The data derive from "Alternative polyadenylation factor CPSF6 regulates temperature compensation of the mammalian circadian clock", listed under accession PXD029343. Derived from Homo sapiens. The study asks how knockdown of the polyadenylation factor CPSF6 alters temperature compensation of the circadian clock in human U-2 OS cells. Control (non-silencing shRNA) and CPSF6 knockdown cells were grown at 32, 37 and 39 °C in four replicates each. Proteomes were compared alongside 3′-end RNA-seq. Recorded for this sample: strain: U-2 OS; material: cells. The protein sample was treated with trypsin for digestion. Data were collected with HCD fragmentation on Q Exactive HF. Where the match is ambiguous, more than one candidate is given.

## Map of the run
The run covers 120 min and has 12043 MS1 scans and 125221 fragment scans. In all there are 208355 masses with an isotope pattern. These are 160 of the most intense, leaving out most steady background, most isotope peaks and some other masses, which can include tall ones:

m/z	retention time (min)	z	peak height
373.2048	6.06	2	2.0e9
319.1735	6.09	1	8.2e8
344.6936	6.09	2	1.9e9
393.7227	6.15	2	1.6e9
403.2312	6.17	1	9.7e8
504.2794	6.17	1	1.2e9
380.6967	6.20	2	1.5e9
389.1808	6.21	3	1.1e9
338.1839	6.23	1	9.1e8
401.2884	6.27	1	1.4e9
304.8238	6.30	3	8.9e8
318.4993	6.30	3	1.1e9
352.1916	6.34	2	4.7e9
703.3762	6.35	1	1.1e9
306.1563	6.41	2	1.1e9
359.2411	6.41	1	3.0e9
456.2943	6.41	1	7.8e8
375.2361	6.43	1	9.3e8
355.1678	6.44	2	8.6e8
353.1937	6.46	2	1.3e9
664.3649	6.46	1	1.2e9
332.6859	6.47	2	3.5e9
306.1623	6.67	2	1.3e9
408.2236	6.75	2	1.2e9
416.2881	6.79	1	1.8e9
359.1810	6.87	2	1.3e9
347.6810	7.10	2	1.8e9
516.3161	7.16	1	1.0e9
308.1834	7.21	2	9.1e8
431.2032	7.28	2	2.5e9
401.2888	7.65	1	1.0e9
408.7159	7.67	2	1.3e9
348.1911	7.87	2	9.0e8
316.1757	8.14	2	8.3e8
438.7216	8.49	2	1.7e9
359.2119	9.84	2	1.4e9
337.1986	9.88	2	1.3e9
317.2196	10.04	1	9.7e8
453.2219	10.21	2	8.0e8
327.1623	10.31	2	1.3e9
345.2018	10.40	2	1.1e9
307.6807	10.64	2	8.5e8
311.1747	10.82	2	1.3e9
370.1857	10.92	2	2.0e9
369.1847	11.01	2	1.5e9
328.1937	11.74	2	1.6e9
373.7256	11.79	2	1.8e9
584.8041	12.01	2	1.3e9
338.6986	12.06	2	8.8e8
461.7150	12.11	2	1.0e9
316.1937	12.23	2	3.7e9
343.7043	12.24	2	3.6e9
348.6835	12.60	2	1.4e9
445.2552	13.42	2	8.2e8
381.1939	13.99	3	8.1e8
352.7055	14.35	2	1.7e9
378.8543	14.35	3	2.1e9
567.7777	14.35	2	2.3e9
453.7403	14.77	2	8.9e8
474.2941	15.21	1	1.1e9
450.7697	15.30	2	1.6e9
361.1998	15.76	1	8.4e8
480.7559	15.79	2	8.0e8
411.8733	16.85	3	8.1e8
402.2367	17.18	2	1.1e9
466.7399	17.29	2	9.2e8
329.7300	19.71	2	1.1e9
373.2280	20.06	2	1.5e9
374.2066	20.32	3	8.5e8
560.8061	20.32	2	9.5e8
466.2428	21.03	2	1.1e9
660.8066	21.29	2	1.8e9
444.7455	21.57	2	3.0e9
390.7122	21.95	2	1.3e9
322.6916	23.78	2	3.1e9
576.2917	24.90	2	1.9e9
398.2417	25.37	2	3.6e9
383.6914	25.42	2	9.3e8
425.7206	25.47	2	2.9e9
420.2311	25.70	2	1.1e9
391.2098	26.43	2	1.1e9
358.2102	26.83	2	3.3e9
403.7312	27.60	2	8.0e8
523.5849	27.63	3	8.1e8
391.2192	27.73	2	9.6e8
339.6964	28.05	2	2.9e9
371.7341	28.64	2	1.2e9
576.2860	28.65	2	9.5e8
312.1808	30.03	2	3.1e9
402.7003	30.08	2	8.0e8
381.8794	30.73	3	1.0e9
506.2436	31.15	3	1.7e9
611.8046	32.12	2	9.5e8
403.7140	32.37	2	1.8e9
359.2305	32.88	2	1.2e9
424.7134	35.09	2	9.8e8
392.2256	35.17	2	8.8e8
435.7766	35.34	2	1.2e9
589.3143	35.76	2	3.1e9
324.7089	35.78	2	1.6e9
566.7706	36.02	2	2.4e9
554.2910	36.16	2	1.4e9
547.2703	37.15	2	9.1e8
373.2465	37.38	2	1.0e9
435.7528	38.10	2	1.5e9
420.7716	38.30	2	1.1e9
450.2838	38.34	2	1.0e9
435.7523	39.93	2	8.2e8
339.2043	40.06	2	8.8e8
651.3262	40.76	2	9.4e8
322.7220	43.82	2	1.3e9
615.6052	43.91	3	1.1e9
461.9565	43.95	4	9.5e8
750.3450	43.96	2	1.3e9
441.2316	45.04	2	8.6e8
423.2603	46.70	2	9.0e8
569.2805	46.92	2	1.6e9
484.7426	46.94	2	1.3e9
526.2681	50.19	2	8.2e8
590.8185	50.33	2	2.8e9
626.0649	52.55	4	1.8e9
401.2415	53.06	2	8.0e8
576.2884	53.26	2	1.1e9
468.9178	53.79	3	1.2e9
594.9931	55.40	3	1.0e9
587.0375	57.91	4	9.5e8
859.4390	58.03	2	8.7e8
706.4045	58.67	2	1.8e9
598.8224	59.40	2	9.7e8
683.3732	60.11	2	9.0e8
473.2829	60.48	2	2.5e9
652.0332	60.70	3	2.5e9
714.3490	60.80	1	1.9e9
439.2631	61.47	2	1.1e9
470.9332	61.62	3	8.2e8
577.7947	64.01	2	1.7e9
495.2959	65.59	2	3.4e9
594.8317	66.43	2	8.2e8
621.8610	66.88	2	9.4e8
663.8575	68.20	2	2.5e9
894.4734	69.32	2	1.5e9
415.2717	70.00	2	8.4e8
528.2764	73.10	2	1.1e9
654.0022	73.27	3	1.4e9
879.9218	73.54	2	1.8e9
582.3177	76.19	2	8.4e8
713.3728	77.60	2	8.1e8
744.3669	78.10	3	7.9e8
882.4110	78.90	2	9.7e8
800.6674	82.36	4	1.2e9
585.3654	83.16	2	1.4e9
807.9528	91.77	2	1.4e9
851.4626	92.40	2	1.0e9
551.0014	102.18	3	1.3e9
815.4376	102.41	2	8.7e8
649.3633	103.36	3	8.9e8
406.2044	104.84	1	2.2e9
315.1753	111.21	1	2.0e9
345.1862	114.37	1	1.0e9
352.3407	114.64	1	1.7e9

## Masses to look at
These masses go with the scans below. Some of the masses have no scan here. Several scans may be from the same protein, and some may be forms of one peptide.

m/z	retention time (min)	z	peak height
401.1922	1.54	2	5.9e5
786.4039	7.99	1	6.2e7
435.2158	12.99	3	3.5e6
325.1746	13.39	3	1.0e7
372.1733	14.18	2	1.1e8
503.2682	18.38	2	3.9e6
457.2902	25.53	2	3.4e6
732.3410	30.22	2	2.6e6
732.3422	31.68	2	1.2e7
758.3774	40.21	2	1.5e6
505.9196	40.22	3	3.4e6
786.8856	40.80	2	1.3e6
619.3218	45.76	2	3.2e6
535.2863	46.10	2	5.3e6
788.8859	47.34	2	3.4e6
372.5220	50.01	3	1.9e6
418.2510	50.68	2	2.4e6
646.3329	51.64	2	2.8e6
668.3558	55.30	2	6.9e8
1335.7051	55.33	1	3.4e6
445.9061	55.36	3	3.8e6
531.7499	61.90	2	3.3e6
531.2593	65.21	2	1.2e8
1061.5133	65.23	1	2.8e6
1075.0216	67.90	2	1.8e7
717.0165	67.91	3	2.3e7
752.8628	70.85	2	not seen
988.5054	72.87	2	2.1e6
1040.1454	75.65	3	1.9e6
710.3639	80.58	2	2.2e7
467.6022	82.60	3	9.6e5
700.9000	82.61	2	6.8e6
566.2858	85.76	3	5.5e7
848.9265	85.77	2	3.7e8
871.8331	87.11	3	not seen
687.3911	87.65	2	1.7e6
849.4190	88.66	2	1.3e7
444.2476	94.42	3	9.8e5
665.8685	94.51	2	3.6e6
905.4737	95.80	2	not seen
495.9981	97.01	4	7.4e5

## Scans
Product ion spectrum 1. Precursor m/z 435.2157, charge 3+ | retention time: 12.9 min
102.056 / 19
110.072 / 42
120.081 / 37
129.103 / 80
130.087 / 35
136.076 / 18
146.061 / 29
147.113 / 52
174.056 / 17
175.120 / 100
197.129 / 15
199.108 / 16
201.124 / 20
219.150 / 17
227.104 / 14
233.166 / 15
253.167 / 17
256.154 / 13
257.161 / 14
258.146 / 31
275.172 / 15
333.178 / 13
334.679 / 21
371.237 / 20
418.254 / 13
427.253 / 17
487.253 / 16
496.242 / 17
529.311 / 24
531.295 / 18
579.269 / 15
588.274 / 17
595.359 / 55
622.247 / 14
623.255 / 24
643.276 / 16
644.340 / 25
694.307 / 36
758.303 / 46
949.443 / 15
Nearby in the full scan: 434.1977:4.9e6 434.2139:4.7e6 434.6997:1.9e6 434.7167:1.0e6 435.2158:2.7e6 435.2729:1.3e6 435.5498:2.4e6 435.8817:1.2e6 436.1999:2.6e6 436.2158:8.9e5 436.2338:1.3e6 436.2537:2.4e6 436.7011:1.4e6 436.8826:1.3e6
Explained peaks: y1 +K (147.113) | y4 +ERP (529.311) | y5 +D (644.340) | y7 +DW(+3.99) (949.443) | y9++ +PE (588.274) | b9++ (579.269) | y1-H2O (129.103) | y1-NH3 (130.087) | y4-H2O++ (256.154) | b4-NH3++ (227.104) | b5-NH3 (643.276) | b6-NH3 (758.303) | imm E (102.056)
Ranked matches:
1. KPEDW(+3.99)DERPK	85%

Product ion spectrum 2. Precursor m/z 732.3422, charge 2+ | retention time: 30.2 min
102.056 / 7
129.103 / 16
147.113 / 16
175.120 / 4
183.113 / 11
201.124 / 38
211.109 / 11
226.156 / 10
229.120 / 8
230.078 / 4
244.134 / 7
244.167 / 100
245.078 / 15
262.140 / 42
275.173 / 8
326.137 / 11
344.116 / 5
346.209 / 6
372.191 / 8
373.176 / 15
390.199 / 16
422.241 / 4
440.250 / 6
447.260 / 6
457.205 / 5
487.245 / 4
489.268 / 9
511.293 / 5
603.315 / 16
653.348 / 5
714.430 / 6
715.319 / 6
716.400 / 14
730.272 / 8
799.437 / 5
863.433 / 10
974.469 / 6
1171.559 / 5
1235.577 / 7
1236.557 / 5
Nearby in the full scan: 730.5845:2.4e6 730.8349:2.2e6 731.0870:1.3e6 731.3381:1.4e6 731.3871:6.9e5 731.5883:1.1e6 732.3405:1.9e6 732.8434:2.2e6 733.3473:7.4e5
Explained peaks: y1 +K (147.113) | y2 +N(+0.98) (262.140) | y3 +Q (390.199) | y4 +V (489.268) | y5 +N (603.315) | y6 +L (716.400) | y7 +M(+15.99) (863.433) | b2 +EV (229.120) | y1-H2O (129.103) | y3-H2O (372.191) | y3-NH3 (373.176) | y7-CH4SO (799.437) | y8-NH3 (974.469) | y10-CH4SO (1171.559) | b2-H2O (211.109) | b3-H2O (326.137) | b6-H2O (730.272) | a1 (102.056) | a2 (201.124) | int(DE) (245.078) | int(NVQN(+0.98)) (457.205)
Ranked matches:
1. EVDEQM(+15.99)LNVQN(+0.98)K	98%

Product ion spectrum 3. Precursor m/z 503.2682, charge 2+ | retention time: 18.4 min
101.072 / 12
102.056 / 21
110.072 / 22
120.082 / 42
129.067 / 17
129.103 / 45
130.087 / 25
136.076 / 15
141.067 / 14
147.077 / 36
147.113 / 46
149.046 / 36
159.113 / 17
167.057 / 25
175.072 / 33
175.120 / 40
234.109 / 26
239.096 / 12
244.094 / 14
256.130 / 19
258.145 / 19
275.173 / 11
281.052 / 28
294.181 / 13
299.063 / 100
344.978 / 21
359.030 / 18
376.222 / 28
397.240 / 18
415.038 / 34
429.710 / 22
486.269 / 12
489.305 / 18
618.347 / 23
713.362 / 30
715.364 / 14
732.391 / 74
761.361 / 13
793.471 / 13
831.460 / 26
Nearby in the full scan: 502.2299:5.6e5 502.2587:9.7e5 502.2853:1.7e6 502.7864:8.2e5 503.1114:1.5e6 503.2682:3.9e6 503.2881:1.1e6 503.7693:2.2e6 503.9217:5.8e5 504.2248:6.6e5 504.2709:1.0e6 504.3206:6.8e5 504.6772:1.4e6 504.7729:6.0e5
Explained peaks: y1 +K (147.113) | y2 +Q (275.173) | y3 +T (376.222) | y4 +L (489.305) | y5 +E (618.347) | y6 +N (732.391) | y7 +V (831.460) | b2 +SS (175.072) | y1-H2O (129.103) | y1-NH3 (130.087) | y2-NH3 (258.145) | y6-NH3 (715.364) | b3-H2O (256.130) | a2 (147.077) | imm Q (101.072) | imm E (102.056)
Ranked matches:
1. SSVNELTQK	99%

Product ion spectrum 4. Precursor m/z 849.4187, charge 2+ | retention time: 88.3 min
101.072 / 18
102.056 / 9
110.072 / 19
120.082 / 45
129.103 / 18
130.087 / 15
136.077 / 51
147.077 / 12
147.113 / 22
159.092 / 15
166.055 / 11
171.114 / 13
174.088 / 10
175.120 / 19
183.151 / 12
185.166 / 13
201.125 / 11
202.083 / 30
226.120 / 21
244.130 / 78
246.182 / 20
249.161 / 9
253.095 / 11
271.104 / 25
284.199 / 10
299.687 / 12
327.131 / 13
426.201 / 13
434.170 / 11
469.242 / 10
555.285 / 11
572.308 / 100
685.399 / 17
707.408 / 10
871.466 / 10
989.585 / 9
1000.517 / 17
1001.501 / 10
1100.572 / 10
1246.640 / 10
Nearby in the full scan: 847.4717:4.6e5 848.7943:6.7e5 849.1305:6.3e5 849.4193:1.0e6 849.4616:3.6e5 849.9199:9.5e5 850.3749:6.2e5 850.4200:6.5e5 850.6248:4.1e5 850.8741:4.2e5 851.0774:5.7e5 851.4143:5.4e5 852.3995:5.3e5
Explained peaks: y1 +K (147.113) | y2 +V (246.182) | y5 +PNN(+0.98) (572.308) | y6 +I (685.399) | y7 +W (871.466) | y8 +E (1000.517) | y10 +FV (1246.640) | b2 +NS (202.083) | y1-H2O (129.103) | y1-NH3 (130.087) | y5-NH3 (555.285) | b3-H2O (271.104) | b4-H2O (434.170) | a2 (174.088) | int(PNN(+0.98)) (327.131) | int(PNN(+0.98)V) (426.201) | imm E (102.056) | imm F (120.082) | imm Y (136.077) | imm W (159.092)
Ranked matches:
1. NSSYFVEWIPNN(+0.98)VK	90%
2. NSSYFVEWIPN(+0.98)NVK	10%

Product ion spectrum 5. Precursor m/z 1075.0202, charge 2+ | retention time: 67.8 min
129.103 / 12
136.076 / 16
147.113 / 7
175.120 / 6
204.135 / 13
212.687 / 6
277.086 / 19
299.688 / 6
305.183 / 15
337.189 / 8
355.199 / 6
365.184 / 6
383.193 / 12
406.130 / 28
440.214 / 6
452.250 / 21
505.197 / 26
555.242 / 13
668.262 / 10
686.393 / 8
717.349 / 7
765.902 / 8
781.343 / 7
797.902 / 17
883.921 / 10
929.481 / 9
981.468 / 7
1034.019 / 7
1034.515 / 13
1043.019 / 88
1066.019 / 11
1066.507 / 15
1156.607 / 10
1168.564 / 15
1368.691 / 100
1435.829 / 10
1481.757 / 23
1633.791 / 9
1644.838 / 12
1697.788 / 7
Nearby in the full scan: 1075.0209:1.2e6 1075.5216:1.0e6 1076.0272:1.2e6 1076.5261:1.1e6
Explained peaks: y1 +R (175.120) | y6 (686.393) | y8 +NE (929.481) | y10 +NI (1156.607) | y12 +PD (1368.691) | y13 +L (1481.757) | y14 +Y (1644.838) | b2 +M(+15.99)E (277.086) | b3 +E (406.130) | b4 +V (505.197) | b5 +Y (668.262) | b6 +L (781.343) | b6-CH4SO (717.349) | prec-CH4SO++ (1043.019) | prec-H2O++ (1066.019) | prec-NH3++ (1066.507) | int(LPDN) (440.214) | imm Y (136.076)
Ranked matches:
1. M(+15.99)EEVYLPDNINEGQVQVR	90%

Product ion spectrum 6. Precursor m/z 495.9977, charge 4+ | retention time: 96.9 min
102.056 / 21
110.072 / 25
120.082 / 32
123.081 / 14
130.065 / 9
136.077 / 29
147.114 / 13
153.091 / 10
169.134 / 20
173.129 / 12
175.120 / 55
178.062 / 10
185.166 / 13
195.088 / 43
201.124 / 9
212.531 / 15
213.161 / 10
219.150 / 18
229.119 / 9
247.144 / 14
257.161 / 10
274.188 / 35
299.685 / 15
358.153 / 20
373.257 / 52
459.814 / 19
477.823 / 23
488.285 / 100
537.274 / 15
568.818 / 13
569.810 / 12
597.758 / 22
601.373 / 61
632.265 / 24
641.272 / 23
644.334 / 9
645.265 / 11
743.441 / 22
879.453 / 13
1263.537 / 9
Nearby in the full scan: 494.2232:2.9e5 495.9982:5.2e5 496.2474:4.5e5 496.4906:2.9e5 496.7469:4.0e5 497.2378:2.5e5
Explained peaks: y1 +R (175.120) | y2 +V (274.188) | y3 +V (373.257) | y4 +D (488.285) | y5 +L (601.373) | y10++ (568.818) | b2 +GH (195.088) | b3 +Y (358.153) | b6 +TEG (645.265) | b11++ (597.758) | b12++ +S (641.272) | y2-NH3 (257.161) | b12-H2O (1263.537) | b12-H2O++ (632.265) | int(LV-CO) (185.166) | int(LD-CO) (201.124) | int(LV) (213.161) | int(LD) (229.119) | imm E (102.056) | imm H (110.072) | imm Y (136.077)
Ranked matches:
1. GHYTEGAELVDSVLDVVR plus a sodium ion in place of a proton (+21.982 Da), site not determined	90%

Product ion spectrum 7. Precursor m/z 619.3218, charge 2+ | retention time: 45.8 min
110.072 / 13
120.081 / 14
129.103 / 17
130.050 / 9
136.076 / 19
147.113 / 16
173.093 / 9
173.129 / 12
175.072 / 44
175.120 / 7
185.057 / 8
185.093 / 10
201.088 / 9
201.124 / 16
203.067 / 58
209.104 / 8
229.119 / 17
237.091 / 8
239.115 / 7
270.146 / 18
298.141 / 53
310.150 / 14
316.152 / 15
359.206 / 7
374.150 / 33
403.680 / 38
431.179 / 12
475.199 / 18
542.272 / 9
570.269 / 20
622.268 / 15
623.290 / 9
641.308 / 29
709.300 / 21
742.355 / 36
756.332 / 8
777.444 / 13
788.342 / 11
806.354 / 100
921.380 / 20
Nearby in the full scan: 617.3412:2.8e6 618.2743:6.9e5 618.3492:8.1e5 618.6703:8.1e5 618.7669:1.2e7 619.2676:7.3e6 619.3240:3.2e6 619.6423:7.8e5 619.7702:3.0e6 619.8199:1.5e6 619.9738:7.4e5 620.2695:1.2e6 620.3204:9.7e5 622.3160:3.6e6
Explained peaks: y1 +K (147.113) | y7 (777.444) | b2 +EA (201.088) | y1-H2O (129.103) | a2 (173.093)
Ranked matches:
1. EALM(+15.99)TELSTVK	90%

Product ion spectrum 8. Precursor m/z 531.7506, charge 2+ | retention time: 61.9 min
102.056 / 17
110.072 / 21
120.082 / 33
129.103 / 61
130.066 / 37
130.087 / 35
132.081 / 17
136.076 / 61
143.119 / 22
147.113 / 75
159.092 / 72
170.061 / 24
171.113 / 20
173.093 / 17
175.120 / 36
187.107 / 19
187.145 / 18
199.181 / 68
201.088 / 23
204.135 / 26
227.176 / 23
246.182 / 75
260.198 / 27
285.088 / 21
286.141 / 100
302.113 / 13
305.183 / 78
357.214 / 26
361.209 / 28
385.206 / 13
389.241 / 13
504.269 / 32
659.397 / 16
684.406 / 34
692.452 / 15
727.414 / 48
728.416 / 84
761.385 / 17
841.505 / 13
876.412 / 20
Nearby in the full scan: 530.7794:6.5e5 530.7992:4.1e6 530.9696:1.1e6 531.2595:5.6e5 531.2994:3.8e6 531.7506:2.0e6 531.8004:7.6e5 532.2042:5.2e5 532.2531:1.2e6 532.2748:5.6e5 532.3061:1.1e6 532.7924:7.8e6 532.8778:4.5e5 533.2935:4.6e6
Explained peaks: y1 +K (147.113) | y2 +L (260.198) | y3 +E (389.241) | y4 +N(+0.98) (504.269) | y6 +AW (761.385) | y7 +D (876.412) | b2 +WD (302.113) | y1-H2O (129.103) | y1-NH3 (130.087) | imm E (102.056) | imm W (159.092)
Ranked matches:
1. WDAWN(+0.98)ELK	99%

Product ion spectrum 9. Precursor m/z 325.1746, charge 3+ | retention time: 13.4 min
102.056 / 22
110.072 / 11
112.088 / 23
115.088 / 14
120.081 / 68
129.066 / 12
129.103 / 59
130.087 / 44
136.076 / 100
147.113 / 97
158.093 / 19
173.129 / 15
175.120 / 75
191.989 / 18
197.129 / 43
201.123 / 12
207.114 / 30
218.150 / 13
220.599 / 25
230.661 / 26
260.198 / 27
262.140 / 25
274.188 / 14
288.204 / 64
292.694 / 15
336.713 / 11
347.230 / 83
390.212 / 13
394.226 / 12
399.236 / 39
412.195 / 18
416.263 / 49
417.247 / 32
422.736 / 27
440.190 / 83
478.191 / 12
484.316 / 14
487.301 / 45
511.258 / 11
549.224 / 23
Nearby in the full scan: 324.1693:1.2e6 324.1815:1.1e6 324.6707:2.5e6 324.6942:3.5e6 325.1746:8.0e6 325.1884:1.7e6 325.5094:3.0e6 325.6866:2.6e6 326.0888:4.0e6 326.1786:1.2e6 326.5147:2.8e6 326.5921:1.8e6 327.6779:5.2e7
Explained peaks: y1 +R (175.120) | y2 +I (288.204) | y3 +E (417.247) | y5++ +RV (336.713) | y6++ +D (394.226) | y7++ +G (422.736) | y1-NH3 (158.093) | y3-H2O (399.236) | b4-H2O (440.190) | b4-H2O++ (220.599) | a1 (102.056) | imm R-NH3 (112.088)
Ranked matches:
1. EGDRVEIR	99%

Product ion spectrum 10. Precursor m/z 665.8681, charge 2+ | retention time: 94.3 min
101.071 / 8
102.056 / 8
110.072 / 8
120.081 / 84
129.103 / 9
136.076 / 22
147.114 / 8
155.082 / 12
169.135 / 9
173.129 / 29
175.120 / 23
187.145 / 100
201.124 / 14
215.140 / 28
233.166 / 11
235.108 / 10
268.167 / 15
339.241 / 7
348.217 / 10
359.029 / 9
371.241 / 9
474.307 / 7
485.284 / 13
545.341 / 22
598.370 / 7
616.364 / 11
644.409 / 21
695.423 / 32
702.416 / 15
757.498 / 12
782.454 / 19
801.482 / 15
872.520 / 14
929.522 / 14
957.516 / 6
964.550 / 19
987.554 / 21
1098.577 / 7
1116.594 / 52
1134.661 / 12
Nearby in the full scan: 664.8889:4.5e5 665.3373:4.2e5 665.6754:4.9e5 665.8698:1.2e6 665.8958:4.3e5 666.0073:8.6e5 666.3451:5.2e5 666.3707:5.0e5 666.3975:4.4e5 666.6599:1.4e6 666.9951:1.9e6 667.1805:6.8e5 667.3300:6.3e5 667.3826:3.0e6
Explained peaks: y1 +R (175.120) | y5 (545.341) | y6 +V (644.409) | y7 +L (757.498) | y8 +D (872.520) | y9 +D (987.554) | y10 +E (1116.594) | b2 +TI (215.140) | y10-H2O (1098.577) | a2 (187.145) | imm E (102.056)
Ranked matches:
1. TIEDDLVSALVR	99%
Looks chimeric with: VPGLYVIDSIVR, 2+, precursor 665.89. Ions: y4 (474.307) | y6 (702.416) | y7 (801.482) | y8 (964.550) | y10 (1134.661)

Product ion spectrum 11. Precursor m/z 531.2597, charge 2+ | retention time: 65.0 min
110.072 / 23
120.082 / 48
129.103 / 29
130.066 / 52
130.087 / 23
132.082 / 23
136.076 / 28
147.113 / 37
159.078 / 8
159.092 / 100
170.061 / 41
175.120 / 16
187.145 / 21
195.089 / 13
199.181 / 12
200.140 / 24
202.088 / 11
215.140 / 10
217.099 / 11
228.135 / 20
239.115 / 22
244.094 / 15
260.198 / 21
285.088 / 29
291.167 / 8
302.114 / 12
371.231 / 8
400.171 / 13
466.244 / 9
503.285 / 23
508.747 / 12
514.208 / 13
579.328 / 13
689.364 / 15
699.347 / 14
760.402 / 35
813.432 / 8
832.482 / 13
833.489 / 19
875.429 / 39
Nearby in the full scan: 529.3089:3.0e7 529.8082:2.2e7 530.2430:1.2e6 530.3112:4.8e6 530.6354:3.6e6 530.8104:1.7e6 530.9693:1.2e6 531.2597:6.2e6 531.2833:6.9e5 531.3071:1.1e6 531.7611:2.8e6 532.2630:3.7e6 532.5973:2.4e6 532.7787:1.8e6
Compared with scan 8, the neutral mass is about 0.98 Da lighter. Recurring here: scan 8's b2, y1 and y2. Shifted by that mass: scan 8's y4 to 503.285, y6 to 760.402, y7 to 875.429.
Explained peaks: y1 +K (147.113) | y2 +L (260.198) | y4 +NE (503.285) | y5 +W (689.364) | y6 +A (760.402) | y7 +D (875.429) | b2 +WD (302.114) | y1-H2O (129.103) | y1-NH3 (130.087) | y3-H2O (371.231) | imm W (159.092)
Ranked matches:
1. WDAWNELK	99%

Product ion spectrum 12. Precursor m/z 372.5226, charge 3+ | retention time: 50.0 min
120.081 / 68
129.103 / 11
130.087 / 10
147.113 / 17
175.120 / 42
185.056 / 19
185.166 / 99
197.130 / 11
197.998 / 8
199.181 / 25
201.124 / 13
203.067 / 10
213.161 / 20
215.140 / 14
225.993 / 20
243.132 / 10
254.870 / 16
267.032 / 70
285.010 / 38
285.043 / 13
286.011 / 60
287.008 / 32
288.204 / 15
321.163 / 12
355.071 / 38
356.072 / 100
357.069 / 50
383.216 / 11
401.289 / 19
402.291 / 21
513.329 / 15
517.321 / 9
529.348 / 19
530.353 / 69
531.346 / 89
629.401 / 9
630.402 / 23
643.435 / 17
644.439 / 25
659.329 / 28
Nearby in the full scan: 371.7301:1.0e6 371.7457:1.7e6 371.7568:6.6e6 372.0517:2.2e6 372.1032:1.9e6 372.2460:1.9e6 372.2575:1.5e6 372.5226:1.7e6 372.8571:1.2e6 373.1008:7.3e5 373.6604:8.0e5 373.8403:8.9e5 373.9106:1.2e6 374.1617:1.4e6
Explained peaks: y1 +R (175.120) | y3 +AH (383.216) | y5 +EF (659.329) | y5-H2O++ (321.163) | a2 (203.067) | imm F (120.081)
Ranked matches:
1. DDIIEFAHR	90%

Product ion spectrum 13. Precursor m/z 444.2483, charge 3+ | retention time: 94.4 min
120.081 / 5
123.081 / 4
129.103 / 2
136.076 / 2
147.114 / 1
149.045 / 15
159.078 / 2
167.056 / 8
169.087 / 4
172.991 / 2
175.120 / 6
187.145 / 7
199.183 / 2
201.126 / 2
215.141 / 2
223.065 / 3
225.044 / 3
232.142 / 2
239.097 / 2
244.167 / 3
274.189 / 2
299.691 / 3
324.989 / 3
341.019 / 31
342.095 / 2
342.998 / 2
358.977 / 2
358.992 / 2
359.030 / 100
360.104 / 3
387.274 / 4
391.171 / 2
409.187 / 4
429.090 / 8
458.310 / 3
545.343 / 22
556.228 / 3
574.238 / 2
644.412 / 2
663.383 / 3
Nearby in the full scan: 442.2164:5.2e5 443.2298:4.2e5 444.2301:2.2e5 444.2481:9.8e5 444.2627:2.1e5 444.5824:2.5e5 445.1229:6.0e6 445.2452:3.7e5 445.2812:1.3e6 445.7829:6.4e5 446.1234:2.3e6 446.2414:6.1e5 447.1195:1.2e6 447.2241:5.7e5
Same neutral mass as scan 10, at another charge and at about the same time. The peaks in common include that scan's b2, y1, y5 and y6.
Explained peaks: y1 +R (175.120) | y2 +V (274.189) | y3 +L (387.274) | y4 +A (458.310) | y5 +S (545.343) | y6 +V (644.412) | b2 +TI (215.141) | b5 +EDD (574.238) | b5-H2O (556.228) | a2 (187.145)
Ranked matches:
1. TIEDDLVSALVR	99%

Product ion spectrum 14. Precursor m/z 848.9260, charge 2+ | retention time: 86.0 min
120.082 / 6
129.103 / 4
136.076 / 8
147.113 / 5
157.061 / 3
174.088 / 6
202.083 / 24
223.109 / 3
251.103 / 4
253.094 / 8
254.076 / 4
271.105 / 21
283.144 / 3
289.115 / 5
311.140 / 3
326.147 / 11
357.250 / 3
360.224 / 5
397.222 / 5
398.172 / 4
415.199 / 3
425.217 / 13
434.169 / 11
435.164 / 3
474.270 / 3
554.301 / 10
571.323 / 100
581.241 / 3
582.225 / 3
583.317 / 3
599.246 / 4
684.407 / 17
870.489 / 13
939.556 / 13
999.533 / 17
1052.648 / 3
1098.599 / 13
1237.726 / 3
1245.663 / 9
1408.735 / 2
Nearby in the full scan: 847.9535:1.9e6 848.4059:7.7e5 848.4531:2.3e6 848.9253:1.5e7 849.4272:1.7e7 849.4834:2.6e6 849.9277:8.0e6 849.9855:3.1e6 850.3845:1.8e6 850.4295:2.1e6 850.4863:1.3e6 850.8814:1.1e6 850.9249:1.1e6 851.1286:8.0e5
Relative to scan 4, this peptide measures about 0.99 Da lighter. Recurring here: that scan's b2 and y1. Moved by the same mass: scan 4's y5 to 571.323, y6 to 684.407, y7 to 870.489, y8 to 999.533, y10 to 1245.663.
Explained peaks: y1 +K (147.113) | y3 +NV (360.224) | y4 +N (474.270) | y5 +P (571.323) | y6 +I (684.407) | y7 +W (870.489) | y8 +E (999.533) | y9 +V (1098.599) | y10 +F (1245.663) | y11 +Y (1408.735) | b2 +NS (202.083) | b3 +S (289.115) | b5 +YF (599.246) | y1-H2O (129.103) | y5-NH3 (554.301) | b3-H2O (271.105) | b4-H2O (434.169) | b5-H2O (581.241) | b5-NH3 (582.225) | a2 (174.088) | int(SY-CO) (223.109) | int(SY) (251.103) | int(YF-CO) (283.144) | int(YF) (311.140) | int(PNN) (326.147) | int(WIP) (397.222) | int(SYF) (398.172) | int(VEW) (415.199) | int(PNNV) (425.217) | imm F (120.082) | imm Y (136.076)
Ranked matches:
1. NSSYFVEWIPNNVK	99%

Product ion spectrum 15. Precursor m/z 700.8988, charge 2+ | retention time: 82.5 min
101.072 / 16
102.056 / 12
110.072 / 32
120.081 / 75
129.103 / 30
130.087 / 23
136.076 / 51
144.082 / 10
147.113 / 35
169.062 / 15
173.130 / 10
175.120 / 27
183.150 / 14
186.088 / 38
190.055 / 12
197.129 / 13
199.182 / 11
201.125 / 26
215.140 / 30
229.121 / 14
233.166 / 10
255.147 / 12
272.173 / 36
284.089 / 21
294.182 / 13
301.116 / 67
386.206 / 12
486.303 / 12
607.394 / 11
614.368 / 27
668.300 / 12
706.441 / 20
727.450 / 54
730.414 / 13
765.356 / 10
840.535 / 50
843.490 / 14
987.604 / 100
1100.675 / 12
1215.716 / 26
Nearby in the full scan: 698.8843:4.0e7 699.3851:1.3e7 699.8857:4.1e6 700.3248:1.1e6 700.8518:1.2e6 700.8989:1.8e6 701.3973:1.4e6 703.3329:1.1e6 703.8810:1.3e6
Explained peaks: y1 +R (175.120) | y2 +P (272.173) | y4 +TI (486.303) | y5 +Q (614.368) | y6 +I (727.450) | y7 +I (840.535) | y8 +F (987.604) | y10 +DI (1215.716) | b2 +GQ (186.088) | b3 +D (301.116) | y2-NH3 (255.147) | b2-NH3 (169.062) | b3-NH3 (284.089) | int(TI-H2O) (197.129) | int(DI-CO) (201.125) | int(TI) (215.140) | int(DI) (229.121) | imm Q (101.072) | imm F (120.081)
Ranked matches:
1. GQDIFIIQTIPR	99%

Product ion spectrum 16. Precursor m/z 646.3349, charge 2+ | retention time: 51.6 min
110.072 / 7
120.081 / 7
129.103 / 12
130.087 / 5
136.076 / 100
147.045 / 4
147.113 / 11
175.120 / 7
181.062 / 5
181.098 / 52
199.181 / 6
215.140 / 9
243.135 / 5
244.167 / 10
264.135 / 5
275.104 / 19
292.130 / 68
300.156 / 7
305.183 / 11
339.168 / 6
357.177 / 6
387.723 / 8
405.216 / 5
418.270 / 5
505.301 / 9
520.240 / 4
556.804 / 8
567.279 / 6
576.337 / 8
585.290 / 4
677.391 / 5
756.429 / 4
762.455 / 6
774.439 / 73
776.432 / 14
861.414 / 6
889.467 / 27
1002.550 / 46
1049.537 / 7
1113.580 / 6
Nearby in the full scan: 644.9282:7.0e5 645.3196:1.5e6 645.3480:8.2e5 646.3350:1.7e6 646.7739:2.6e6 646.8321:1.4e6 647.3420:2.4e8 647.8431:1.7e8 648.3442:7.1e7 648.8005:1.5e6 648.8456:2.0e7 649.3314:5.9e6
Explained peaks: y1 +R (175.120) | y6 (776.432) | y9 +GTD (1049.537) | b2 +LE (243.135) | b3 +G (300.156) | a2 (215.140) | imm Y (136.076)
Ranked matches:
1. LEGTDPEVLYR	90%

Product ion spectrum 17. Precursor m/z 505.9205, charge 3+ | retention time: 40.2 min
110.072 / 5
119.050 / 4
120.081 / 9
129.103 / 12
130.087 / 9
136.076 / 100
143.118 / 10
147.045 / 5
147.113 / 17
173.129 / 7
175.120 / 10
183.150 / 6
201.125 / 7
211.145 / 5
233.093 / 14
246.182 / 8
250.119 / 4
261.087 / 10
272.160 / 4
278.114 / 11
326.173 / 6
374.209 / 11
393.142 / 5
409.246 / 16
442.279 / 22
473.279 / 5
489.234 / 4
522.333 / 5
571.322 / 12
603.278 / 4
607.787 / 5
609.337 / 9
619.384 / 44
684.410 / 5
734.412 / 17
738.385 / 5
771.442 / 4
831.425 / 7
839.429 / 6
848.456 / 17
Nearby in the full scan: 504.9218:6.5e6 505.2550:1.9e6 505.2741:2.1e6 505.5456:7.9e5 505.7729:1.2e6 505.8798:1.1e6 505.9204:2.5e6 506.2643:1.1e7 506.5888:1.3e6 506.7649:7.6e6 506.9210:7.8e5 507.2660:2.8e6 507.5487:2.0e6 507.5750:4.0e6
Explained peaks: y1 +R (175.120) | y4 +PLG (442.279) | y5 +E (571.322) | y6 +I (684.410) | y7 +S (771.442) | imm H (110.072) | imm F (120.081)
Ranked matches:
1. M(+15.99)HFANQSIEPLGR	90%
Looks chimeric with: YNDPIYVK, 2+, precursor 506.26. Ions: y1 (147.113) | y2 (246.182) | b2 (278.114) | b3 (393.142) | y3 (409.246) | y4 (522.333) | b5 (603.278) | y5 (619.384) | y6 (734.412) | y7 (848.456)

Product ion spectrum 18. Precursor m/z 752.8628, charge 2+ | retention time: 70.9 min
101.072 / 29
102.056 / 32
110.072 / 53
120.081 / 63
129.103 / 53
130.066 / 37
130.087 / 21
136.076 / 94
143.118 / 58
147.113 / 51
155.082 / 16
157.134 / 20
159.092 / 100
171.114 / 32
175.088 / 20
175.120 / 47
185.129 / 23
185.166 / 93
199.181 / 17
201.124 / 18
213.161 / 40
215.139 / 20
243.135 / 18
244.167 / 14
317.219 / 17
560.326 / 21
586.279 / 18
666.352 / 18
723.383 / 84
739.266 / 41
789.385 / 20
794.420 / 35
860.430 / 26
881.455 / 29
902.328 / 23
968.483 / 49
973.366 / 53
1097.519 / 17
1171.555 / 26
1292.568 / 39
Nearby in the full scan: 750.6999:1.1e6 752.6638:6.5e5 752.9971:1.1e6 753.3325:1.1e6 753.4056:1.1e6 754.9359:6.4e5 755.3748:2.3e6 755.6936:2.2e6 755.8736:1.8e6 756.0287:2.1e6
Explained peaks: y1 +K (147.113) | y3 +GL (317.219) | y5 +GW (560.326) | y7 +ND (789.385) | y8 +A (860.430) | y11 +DDW(+15.99) (1292.568) | b2 +IV (213.161) | y1-H2O (129.103) | y1-NH3 (130.087) | a2 (185.166) | imm W (159.092)
Ranked matches:
1. IVDDW(+15.99)ANDGWGLK	70%

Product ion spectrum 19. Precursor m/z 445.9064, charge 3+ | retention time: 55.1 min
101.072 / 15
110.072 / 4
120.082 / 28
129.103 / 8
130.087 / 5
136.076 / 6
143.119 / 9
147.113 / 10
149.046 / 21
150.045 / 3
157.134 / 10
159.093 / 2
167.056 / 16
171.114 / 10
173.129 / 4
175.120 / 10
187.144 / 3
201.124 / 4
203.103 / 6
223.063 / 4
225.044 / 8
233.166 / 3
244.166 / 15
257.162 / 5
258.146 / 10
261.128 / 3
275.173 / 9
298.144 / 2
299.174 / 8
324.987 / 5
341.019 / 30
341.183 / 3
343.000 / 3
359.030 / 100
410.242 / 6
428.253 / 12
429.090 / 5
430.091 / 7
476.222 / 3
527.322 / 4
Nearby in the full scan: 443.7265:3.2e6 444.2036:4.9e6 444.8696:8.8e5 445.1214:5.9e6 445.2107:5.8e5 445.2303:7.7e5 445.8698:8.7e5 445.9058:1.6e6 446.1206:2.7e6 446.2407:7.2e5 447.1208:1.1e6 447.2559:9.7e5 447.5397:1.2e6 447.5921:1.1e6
Explained peaks: y1 +K (147.113) | y2 +P (244.166) | y4 +PS (428.253) | y5 +V (527.322) | b2 +IM(+15.99) (261.128) | b4 +NT (476.222) | y1-H2O (129.103) | y1-NH3 (130.087) | y4-H2O (410.242) | imm F (120.082)
Ranked matches:
1. IM(+15.99)NTFSVVPSPK	99%

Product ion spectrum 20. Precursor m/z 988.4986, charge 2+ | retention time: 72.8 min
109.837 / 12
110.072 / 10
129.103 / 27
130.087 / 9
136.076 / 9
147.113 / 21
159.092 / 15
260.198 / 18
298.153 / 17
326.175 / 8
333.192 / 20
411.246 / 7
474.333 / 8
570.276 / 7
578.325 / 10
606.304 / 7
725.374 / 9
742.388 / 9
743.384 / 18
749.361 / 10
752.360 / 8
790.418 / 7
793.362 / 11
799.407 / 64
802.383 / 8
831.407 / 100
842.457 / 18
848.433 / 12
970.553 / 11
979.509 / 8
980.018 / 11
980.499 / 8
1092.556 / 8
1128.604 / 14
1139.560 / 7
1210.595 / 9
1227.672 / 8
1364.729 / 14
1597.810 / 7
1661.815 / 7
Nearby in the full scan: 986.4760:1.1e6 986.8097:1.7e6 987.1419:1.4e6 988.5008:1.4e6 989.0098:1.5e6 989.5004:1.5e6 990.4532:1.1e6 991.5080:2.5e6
Explained peaks: y1 +K (147.113) | y2 +W (333.192) | y9 (1092.556) | y14 (1661.815) | y14++ (831.407) | y1-H2O (129.103) | y1-NH3 (130.087) | y14-CH4SO (1597.810) | y14-CH4SO++ (799.407) | b2-NH3 (298.153) | imm Y (136.076) | imm W (159.092)
Ranked matches:
1. WKPPM(+15.99)IDNPSYQGIWK	80%

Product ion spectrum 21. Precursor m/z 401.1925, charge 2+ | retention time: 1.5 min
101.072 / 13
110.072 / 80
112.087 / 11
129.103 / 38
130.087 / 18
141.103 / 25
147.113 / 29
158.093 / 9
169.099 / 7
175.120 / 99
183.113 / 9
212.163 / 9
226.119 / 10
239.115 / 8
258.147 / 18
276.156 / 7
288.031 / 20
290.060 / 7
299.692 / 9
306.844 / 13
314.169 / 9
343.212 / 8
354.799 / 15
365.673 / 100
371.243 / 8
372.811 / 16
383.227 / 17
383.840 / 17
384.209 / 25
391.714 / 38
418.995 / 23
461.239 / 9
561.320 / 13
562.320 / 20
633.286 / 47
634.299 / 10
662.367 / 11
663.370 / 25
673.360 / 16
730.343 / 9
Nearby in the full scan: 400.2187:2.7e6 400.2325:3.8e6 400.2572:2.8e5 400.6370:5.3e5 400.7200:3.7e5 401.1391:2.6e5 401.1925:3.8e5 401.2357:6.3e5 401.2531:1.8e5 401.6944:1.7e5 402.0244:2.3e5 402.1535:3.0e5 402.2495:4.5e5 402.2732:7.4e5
Explained peaks: y1 +K (147.113) | y2 +E (276.156) | y4 +QG (461.239) | y6 +GD (633.286) | y7 +P (730.343) | y7++ (365.673) | b2 +AP (169.099) | b3 +G (226.119) | y1-H2O (129.103) | y1-NH3 (130.087) | y2-H2O (258.147) | a2 (141.103) | imm Q (101.072)
Ranked matches:
1. APGDQGEK	99%

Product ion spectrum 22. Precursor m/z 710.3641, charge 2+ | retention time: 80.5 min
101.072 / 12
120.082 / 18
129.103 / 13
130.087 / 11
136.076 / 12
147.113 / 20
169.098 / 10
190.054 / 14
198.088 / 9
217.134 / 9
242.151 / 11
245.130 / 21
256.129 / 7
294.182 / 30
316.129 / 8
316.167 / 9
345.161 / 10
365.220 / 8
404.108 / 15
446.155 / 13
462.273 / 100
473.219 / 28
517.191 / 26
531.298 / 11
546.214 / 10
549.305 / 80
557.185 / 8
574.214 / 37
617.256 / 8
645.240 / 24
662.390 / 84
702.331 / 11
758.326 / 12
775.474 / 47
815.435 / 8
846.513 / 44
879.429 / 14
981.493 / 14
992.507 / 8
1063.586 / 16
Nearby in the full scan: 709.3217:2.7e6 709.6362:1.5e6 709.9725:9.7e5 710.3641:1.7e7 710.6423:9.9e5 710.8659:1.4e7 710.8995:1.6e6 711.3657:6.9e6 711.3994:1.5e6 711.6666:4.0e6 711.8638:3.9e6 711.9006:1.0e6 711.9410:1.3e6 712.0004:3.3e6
Explained peaks: none
Ranked matches: no confident match

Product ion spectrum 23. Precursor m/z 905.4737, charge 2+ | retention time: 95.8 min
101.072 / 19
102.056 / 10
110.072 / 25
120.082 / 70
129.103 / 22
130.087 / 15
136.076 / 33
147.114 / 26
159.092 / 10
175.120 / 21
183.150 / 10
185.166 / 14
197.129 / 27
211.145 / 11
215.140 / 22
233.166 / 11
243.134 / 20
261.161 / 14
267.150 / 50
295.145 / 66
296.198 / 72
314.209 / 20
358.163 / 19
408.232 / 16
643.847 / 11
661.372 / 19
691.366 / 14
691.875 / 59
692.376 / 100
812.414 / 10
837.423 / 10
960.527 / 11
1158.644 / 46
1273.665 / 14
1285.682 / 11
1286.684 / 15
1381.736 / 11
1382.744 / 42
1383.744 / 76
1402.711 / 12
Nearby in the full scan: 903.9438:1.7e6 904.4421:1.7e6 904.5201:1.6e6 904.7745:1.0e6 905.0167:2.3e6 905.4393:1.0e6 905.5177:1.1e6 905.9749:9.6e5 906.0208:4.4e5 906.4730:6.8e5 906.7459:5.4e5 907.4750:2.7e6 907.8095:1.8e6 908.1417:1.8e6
Explained peaks: y1 +K (147.114) | y11 (1158.644) | y12 +D (1273.665) | y13 +E (1402.711) | b2 +FF (295.145) | b3 +L (408.232) | y1-H2O (129.103) | y1-NH3 (130.087) | a2 (267.150) | int(LED) (358.163) | imm Q (101.072) | imm E (102.056) | imm F (120.082)
Ranked matches:
1. FFLEDPTGTVQLDLSK	90%

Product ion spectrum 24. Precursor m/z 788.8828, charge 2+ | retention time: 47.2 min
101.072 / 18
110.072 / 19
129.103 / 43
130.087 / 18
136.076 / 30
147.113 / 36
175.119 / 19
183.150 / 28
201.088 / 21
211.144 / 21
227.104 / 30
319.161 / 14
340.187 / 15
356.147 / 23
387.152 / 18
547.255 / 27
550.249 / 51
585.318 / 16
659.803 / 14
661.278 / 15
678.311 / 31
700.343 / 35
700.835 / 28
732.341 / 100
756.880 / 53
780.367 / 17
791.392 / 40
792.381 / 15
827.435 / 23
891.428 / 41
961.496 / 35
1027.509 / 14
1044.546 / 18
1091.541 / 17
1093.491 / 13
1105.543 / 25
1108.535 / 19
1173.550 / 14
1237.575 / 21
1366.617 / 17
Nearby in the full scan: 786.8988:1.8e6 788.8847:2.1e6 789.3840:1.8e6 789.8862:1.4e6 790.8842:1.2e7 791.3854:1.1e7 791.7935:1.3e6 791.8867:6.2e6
Explained peaks: y1 +K (147.113) | y3 +GD (319.161) | y6 +GSS (550.249) | y7 +Q (678.311) | y8 +L (791.392) | y10 +GL (961.496) | y11 +M(+15.99) (1108.535) | y12 +E (1237.575) | y13 +E (1366.617) | y14++ +P (732.341) | b2 +LP (211.144) | b3 +E (340.187) | b9 (1027.509) | y1-H2O (129.103) | y1-NH3 (130.087) | y7-NH3 (661.278) | y14-CH4SO++ (700.343) | a2 (183.150) | prec-CH4SO++ (756.880) | prec-NH3++ (780.367) | int(PE) (227.104) | int(PEE) (356.147) | imm Q (101.072)
Ranked matches:
1. LPEEM(+15.99)GLLQGSSGDK	99%

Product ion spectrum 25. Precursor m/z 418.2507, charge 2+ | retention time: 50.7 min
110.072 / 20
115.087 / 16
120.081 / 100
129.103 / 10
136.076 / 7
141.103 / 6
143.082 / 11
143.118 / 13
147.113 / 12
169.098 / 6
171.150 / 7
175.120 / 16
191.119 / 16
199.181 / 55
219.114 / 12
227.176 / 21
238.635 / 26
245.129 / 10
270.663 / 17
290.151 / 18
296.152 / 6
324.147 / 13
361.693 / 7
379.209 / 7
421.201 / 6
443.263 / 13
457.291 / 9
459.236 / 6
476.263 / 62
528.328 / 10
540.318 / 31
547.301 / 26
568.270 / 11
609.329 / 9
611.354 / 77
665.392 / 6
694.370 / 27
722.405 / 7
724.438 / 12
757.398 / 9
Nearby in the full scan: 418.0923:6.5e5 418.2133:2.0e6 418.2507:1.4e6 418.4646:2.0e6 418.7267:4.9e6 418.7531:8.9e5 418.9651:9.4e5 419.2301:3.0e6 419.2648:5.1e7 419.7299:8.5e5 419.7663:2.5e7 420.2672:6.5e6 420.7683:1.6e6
Explained peaks: y1 +K (147.113) | y5 (609.329) | y6 +L (722.405) | b2 +LL (227.176) | y1-H2O (129.103) | a2 (199.181) | imm Y (136.076)
Ranked matches:
1. LLEGYLK	90%
Looks chimeric with: HWPFM(+15.99)VVNDAGRPK, 4+, precursor 418.21. Ions: b2 (324.147) | b3 (421.201) | y4 (457.291) | y5 (528.328) | b4 (568.270) | y7 (757.398)

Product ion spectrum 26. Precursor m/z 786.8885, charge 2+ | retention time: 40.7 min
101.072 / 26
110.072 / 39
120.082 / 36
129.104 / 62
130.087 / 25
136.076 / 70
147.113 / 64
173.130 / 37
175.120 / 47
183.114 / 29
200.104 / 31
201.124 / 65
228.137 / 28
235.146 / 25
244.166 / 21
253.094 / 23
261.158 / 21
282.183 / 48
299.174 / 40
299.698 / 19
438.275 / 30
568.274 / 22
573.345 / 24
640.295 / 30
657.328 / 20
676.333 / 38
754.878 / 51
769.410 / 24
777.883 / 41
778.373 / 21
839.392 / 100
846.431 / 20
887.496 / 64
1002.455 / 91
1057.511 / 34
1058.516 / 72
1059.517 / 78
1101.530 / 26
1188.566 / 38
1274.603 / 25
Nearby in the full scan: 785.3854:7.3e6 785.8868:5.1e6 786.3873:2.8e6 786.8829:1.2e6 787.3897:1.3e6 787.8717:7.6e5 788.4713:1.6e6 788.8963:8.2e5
Explained peaks: y1 +K (147.113) | y3 +GG (261.158) | y7 (676.333) | y8 +Y (839.392) | y9 +Y (1002.455) | y10 +V (1101.530) | y11 +S (1188.566) | y1-H2O (129.104) | y1-NH3 (130.087) | prec-H2O++ (777.883) | prec-NH3++ (778.373) | imm Y (136.076)
Ranked matches:
1. DRISVYYNEATGGK	99%

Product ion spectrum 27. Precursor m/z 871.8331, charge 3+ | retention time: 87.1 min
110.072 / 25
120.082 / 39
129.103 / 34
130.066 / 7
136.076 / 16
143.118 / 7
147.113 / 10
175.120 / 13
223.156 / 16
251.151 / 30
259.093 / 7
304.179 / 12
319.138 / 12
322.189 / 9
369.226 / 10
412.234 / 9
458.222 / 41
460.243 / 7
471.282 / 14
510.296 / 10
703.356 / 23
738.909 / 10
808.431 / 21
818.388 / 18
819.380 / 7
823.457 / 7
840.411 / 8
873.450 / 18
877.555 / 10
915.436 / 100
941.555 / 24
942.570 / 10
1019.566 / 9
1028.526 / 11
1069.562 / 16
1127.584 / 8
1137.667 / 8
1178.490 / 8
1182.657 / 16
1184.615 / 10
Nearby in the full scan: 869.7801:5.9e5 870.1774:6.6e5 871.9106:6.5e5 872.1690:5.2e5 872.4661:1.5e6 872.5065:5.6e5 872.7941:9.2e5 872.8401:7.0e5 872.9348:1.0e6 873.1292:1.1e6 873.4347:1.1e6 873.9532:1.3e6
Explained peaks: y1 +K (147.113) | y9 (941.555) | y9++ (471.282) | y11 +PV (1137.667) | b2 +HL (251.151) | b3 +A (322.189) | b8 (823.457) | b8++ (412.234) | b10 +PV (1019.566) | b10++ (510.296) | b15++ (738.909) | y1-H2O (129.103) | y9-CH4SO (877.555) | b3-H2O (304.179) | a2 (223.156) | imm H (110.072) | imm F (120.082)
Ranked matches:
1. HLAPPGLHPVPGGVFPVPPAAVVLM(+15.99)K	90%

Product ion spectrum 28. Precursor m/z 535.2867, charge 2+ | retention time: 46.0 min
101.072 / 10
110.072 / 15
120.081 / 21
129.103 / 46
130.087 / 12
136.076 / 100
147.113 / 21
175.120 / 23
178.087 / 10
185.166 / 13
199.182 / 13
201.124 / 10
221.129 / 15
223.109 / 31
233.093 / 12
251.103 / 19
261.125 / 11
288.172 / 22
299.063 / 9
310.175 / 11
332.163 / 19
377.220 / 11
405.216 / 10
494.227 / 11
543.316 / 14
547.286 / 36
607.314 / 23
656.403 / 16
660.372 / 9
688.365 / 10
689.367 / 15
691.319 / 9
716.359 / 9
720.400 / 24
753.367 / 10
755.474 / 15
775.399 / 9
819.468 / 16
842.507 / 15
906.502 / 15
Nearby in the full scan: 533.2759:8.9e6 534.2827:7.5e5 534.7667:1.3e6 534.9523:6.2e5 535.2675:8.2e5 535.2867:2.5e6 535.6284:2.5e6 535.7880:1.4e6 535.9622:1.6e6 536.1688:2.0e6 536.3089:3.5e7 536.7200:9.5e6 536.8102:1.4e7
Explained peaks: y1 +K (147.113) | y4 +M(+15.99)AE (494.227) | y5 +I (607.314) | y6 +L (720.400) | y7 +V (819.468) | y8 +S (906.502) | b2 +YS (251.103) | y1-H2O (129.103) | y1-NH3 (130.087) | y5-CH4SO (543.316) | y6-CH4SO (656.403) | y7-CH4SO (755.474) | y8-CH4SO (842.507) | b2-H2O (233.093) | b3-H2O (332.163) | a2 (223.109) | imm Y (136.076)
Ranked matches:
1. YSVLIM(+15.99)AEK	99%

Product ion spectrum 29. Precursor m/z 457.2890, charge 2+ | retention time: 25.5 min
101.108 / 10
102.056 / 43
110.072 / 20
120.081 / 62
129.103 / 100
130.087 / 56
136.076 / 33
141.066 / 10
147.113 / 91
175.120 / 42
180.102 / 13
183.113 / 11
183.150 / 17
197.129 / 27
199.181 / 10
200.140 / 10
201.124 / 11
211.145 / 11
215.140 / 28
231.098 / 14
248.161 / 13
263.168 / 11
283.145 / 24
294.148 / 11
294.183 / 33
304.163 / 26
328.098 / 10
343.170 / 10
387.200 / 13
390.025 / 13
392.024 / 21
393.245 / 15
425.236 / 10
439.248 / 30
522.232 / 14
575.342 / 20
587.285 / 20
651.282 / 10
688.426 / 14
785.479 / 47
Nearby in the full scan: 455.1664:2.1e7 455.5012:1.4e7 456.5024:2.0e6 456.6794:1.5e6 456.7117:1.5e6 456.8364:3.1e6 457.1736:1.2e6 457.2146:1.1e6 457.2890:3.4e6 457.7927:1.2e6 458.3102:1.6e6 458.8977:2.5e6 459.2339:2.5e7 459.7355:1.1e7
Explained peaks: y1 +K (147.113) | y2 +T (248.161) | y5 +LDV (575.342) | y6 +I (688.426) | y7 +P (785.479) | y7++ (393.245) | y1-H2O (129.103) | y1-NH3 (130.087) | a1 (101.108)
Ranked matches:
1. KPILDVTK	99%

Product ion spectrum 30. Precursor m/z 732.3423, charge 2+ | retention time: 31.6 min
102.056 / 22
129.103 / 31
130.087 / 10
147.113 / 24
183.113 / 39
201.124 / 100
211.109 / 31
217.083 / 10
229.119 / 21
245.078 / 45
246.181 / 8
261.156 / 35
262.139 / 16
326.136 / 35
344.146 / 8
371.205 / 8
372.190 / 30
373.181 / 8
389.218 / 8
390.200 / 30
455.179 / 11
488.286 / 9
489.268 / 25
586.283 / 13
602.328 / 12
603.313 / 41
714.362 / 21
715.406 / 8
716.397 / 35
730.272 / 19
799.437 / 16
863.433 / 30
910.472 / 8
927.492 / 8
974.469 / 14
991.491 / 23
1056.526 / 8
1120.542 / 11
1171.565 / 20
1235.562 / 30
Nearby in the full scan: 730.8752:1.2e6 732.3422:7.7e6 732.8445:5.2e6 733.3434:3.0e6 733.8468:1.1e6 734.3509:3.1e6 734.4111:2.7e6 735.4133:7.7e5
The same precursor as scan 2. Shared peaks include scan 2's b2, y1, y2, y3, y4, y5, y6 and y7.
Explained peaks: y1 +K (147.113) | y2 +N(+0.98) (262.139) | y3 +Q (390.200) | y4 +V (489.268) | y5 +N (603.313) | y6 +L (716.397) | y7 +M(+15.99) (863.433) | y8 +Q (991.491) | y9 +E (1120.542) | y10 +D (1235.562) | b2 +EV (229.119) | b3 +D (344.146) | y1-H2O (129.103) | y1-NH3 (130.087) | y3-H2O (372.190) | y5-NH3 (586.283) | y7-CH4SO (799.437) | y8-CH4SO (927.492) | y8-NH3 (974.469) | y10-CH4SO (1171.565) | b2-H2O (211.109) | b3-H2O (326.136) | b4-H2O (455.179) | b6-H2O (730.272) | a1 (102.056) | a2 (201.124) | int(DE-CO) (217.083) | int(DE) (245.078)
Ranked matches:
1. EVDEQM(+15.99)LNVQN(+0.98)K	50%
2. EVDEQM(+15.99)LN(+0.98)VQNK	40%
3. EVDEQM(+15.99)LNVQ(+0.98)NK	5%

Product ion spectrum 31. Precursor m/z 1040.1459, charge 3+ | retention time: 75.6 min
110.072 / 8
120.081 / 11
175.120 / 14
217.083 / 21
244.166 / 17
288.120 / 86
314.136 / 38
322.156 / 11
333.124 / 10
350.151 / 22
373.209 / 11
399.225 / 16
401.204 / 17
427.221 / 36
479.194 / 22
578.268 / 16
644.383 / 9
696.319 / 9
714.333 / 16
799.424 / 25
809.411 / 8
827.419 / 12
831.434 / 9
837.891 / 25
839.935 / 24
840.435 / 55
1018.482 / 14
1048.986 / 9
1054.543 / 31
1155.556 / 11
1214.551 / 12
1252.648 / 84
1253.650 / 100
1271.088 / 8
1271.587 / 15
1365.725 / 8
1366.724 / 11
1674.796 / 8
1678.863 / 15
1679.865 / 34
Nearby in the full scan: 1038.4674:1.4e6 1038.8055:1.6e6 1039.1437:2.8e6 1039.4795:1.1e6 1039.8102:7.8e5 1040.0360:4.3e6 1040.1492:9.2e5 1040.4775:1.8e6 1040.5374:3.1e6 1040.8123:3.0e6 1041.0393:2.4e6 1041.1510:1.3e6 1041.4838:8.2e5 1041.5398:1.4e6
Explained peaks: y1 +R (175.120) | y5 (644.383) | y9 (1018.482) | y10 +H (1155.556) | y15 (1674.796) | y15++ (837.891) | y19++ (1048.986) | y22++ +SDE (1214.551) | y23++ +I (1271.088) | b2 +FW(+15.99) (350.151) | b3 +E (479.194) | b4 +V (578.268) | a2 (322.156) | int(DPT) (314.136) | int(IDPT) (427.221) | imm H (110.072) | imm F (120.081) | y23++ 13C (1271.587)
Ranked matches:
1. FW(+15.99)EVISDEHGIDPTGTYHGDSDLQLDR	40%

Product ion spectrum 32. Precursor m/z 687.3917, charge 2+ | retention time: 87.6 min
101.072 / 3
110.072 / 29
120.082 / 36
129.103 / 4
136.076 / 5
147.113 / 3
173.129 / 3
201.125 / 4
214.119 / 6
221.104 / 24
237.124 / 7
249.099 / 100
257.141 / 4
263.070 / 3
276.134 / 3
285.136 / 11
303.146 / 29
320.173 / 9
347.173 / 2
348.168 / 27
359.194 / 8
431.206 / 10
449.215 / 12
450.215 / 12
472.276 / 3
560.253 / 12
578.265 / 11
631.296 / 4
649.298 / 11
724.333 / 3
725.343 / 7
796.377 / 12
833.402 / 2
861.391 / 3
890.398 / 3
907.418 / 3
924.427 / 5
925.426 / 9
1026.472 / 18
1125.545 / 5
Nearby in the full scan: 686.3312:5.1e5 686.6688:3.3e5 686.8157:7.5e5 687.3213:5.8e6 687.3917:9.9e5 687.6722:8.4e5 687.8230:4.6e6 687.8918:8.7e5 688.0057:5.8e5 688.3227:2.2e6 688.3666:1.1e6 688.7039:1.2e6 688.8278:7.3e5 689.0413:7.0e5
Explained peaks: y1 +K (147.113) | y3 +PD (359.194) | y4 +L (472.276) | b2 +VN (214.119) | y1-H2O (129.103) | imm F (120.082)
Ranked matches:
1. VNFTVEVLLPDK	90%

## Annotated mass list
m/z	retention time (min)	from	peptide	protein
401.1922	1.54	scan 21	APGDQGEK	MCAM
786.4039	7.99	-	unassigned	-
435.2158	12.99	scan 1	KPEDW(+3.99)DERPK	CANX
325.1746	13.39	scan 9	EGDRVEIR	MCAM
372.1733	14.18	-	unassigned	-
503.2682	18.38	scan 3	SSVNELTQK	EEA1
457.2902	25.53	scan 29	KPILDVTK	LZTFL1
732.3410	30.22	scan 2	EVDEQM(+15.99)LNVQN(+0.98)K	TUBB (or a close relative)
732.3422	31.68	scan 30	EVDEQM(+15.99)LNVQN(+0.98)K (site uncertain)	TUBB (or a close relative)
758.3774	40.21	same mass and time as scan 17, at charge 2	M(+15.99)HFANQSIEPLGR	CFAP36
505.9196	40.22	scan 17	M(+15.99)HFANQSIEPLGR	CFAP36
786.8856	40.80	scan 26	DRISVYYNEATGGK	TUBB
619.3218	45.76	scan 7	EALM(+15.99)TELSTVK	EEA1
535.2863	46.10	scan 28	YSVLIM(+15.99)AEK	PTGFRN
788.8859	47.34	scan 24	LPEEM(+15.99)GLLQGSSGDK	MCAM
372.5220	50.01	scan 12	DDIIEFAHR	TMX3
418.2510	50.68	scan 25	LLEGYLK	CFAP36
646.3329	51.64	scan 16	LEGTDPEVLYR	HECTD3
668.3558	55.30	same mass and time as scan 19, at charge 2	IM(+15.99)NTFSVVPSPK	TUBB (or a close relative)
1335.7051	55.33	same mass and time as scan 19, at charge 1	IM(+15.99)NTFSVVPSPK	TUBB (or a close relative)
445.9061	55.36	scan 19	IM(+15.99)NTFSVVPSPK	TUBB (or a close relative)
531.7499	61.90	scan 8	WDAWN(+0.98)ELK	DBI
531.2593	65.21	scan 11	WDAWNELK	DBI
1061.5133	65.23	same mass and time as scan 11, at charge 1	WDAWNELK	DBI
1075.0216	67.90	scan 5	M(+15.99)EEVYLPDNINEGQVQVR	PTGR2
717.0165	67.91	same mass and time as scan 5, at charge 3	M(+15.99)EEVYLPDNINEGQVQVR	PTGR2
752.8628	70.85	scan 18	IVDDW(+15.99)ANDGWGLK (uncertain)	CANX, if the peptide is right
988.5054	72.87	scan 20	WKPPM(+15.99)IDNPSYQGIWK (uncertain)	CANX, if the peptide is right
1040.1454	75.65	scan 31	FW(+15.99)EVISDEHGIDPTGTYHGDSDLQLDR (only a guess)	TUBB, if the peptide is right
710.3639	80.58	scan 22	unassigned	-
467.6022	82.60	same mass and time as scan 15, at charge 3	GQDIFIIQTIPR	PRPSAP1
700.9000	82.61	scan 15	GQDIFIIQTIPR	PRPSAP1
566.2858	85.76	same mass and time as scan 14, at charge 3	NSSYFVEWIPNNVK	TUBB (or a close relative)
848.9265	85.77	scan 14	NSSYFVEWIPNNVK	TUBB (or a close relative)
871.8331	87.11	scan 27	HLAPPGLHPVPGGVFPVPPAAVVLM(+15.99)K	CSTF3
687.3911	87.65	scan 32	VNFTVEVLLPDK	SEC14L2
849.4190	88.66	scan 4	NSSYFVEWIPNN(+0.98)VK (site uncertain)	TUBB (or a close relative)
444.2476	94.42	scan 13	TIEDDLVSALVR	PUS1
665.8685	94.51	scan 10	TIEDDLVSALVR	PUS1
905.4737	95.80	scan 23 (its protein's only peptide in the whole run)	FFLEDPTGTVQLDLSK	POLE2 (rests on one peptide)
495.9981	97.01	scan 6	GHYTEGAELVDSVLDVVR with a sodium ion in place of a proton (+21.982 Da); the site is not settled	TUBB (or a close relative)

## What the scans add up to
- Scans 2, 4, 6, 14, 19, 26 and 30: 5 peptides of Tubulin beta chain (TUBB, P07437). These scans cover residues 45-58, 104-121, 163-174 and 325-350 of its 444 residues. 4 of the peptides could also come from a close relative. Scan 31 may belong here too.
- Scans 3 and 7: 2 peptides of Early endosome antigen 1 (EEA1, Q15075). These scans cover residues 295-303 and 849-859 of its 1411 residues.
- Scans 9, 21 and 24: 3 peptides of Cell surface glycoprotein MUC18 (MCAM, P43121). These scans cover residues 264-271, 617-631 and 633-640 of its 646 residues.
- Scans 17 and 25: 2 peptides of Cilia- and flagella-associated protein 36 (CFAP36, Q96G28). These scans cover residues 64-70 and 217-229 of its 342 residues.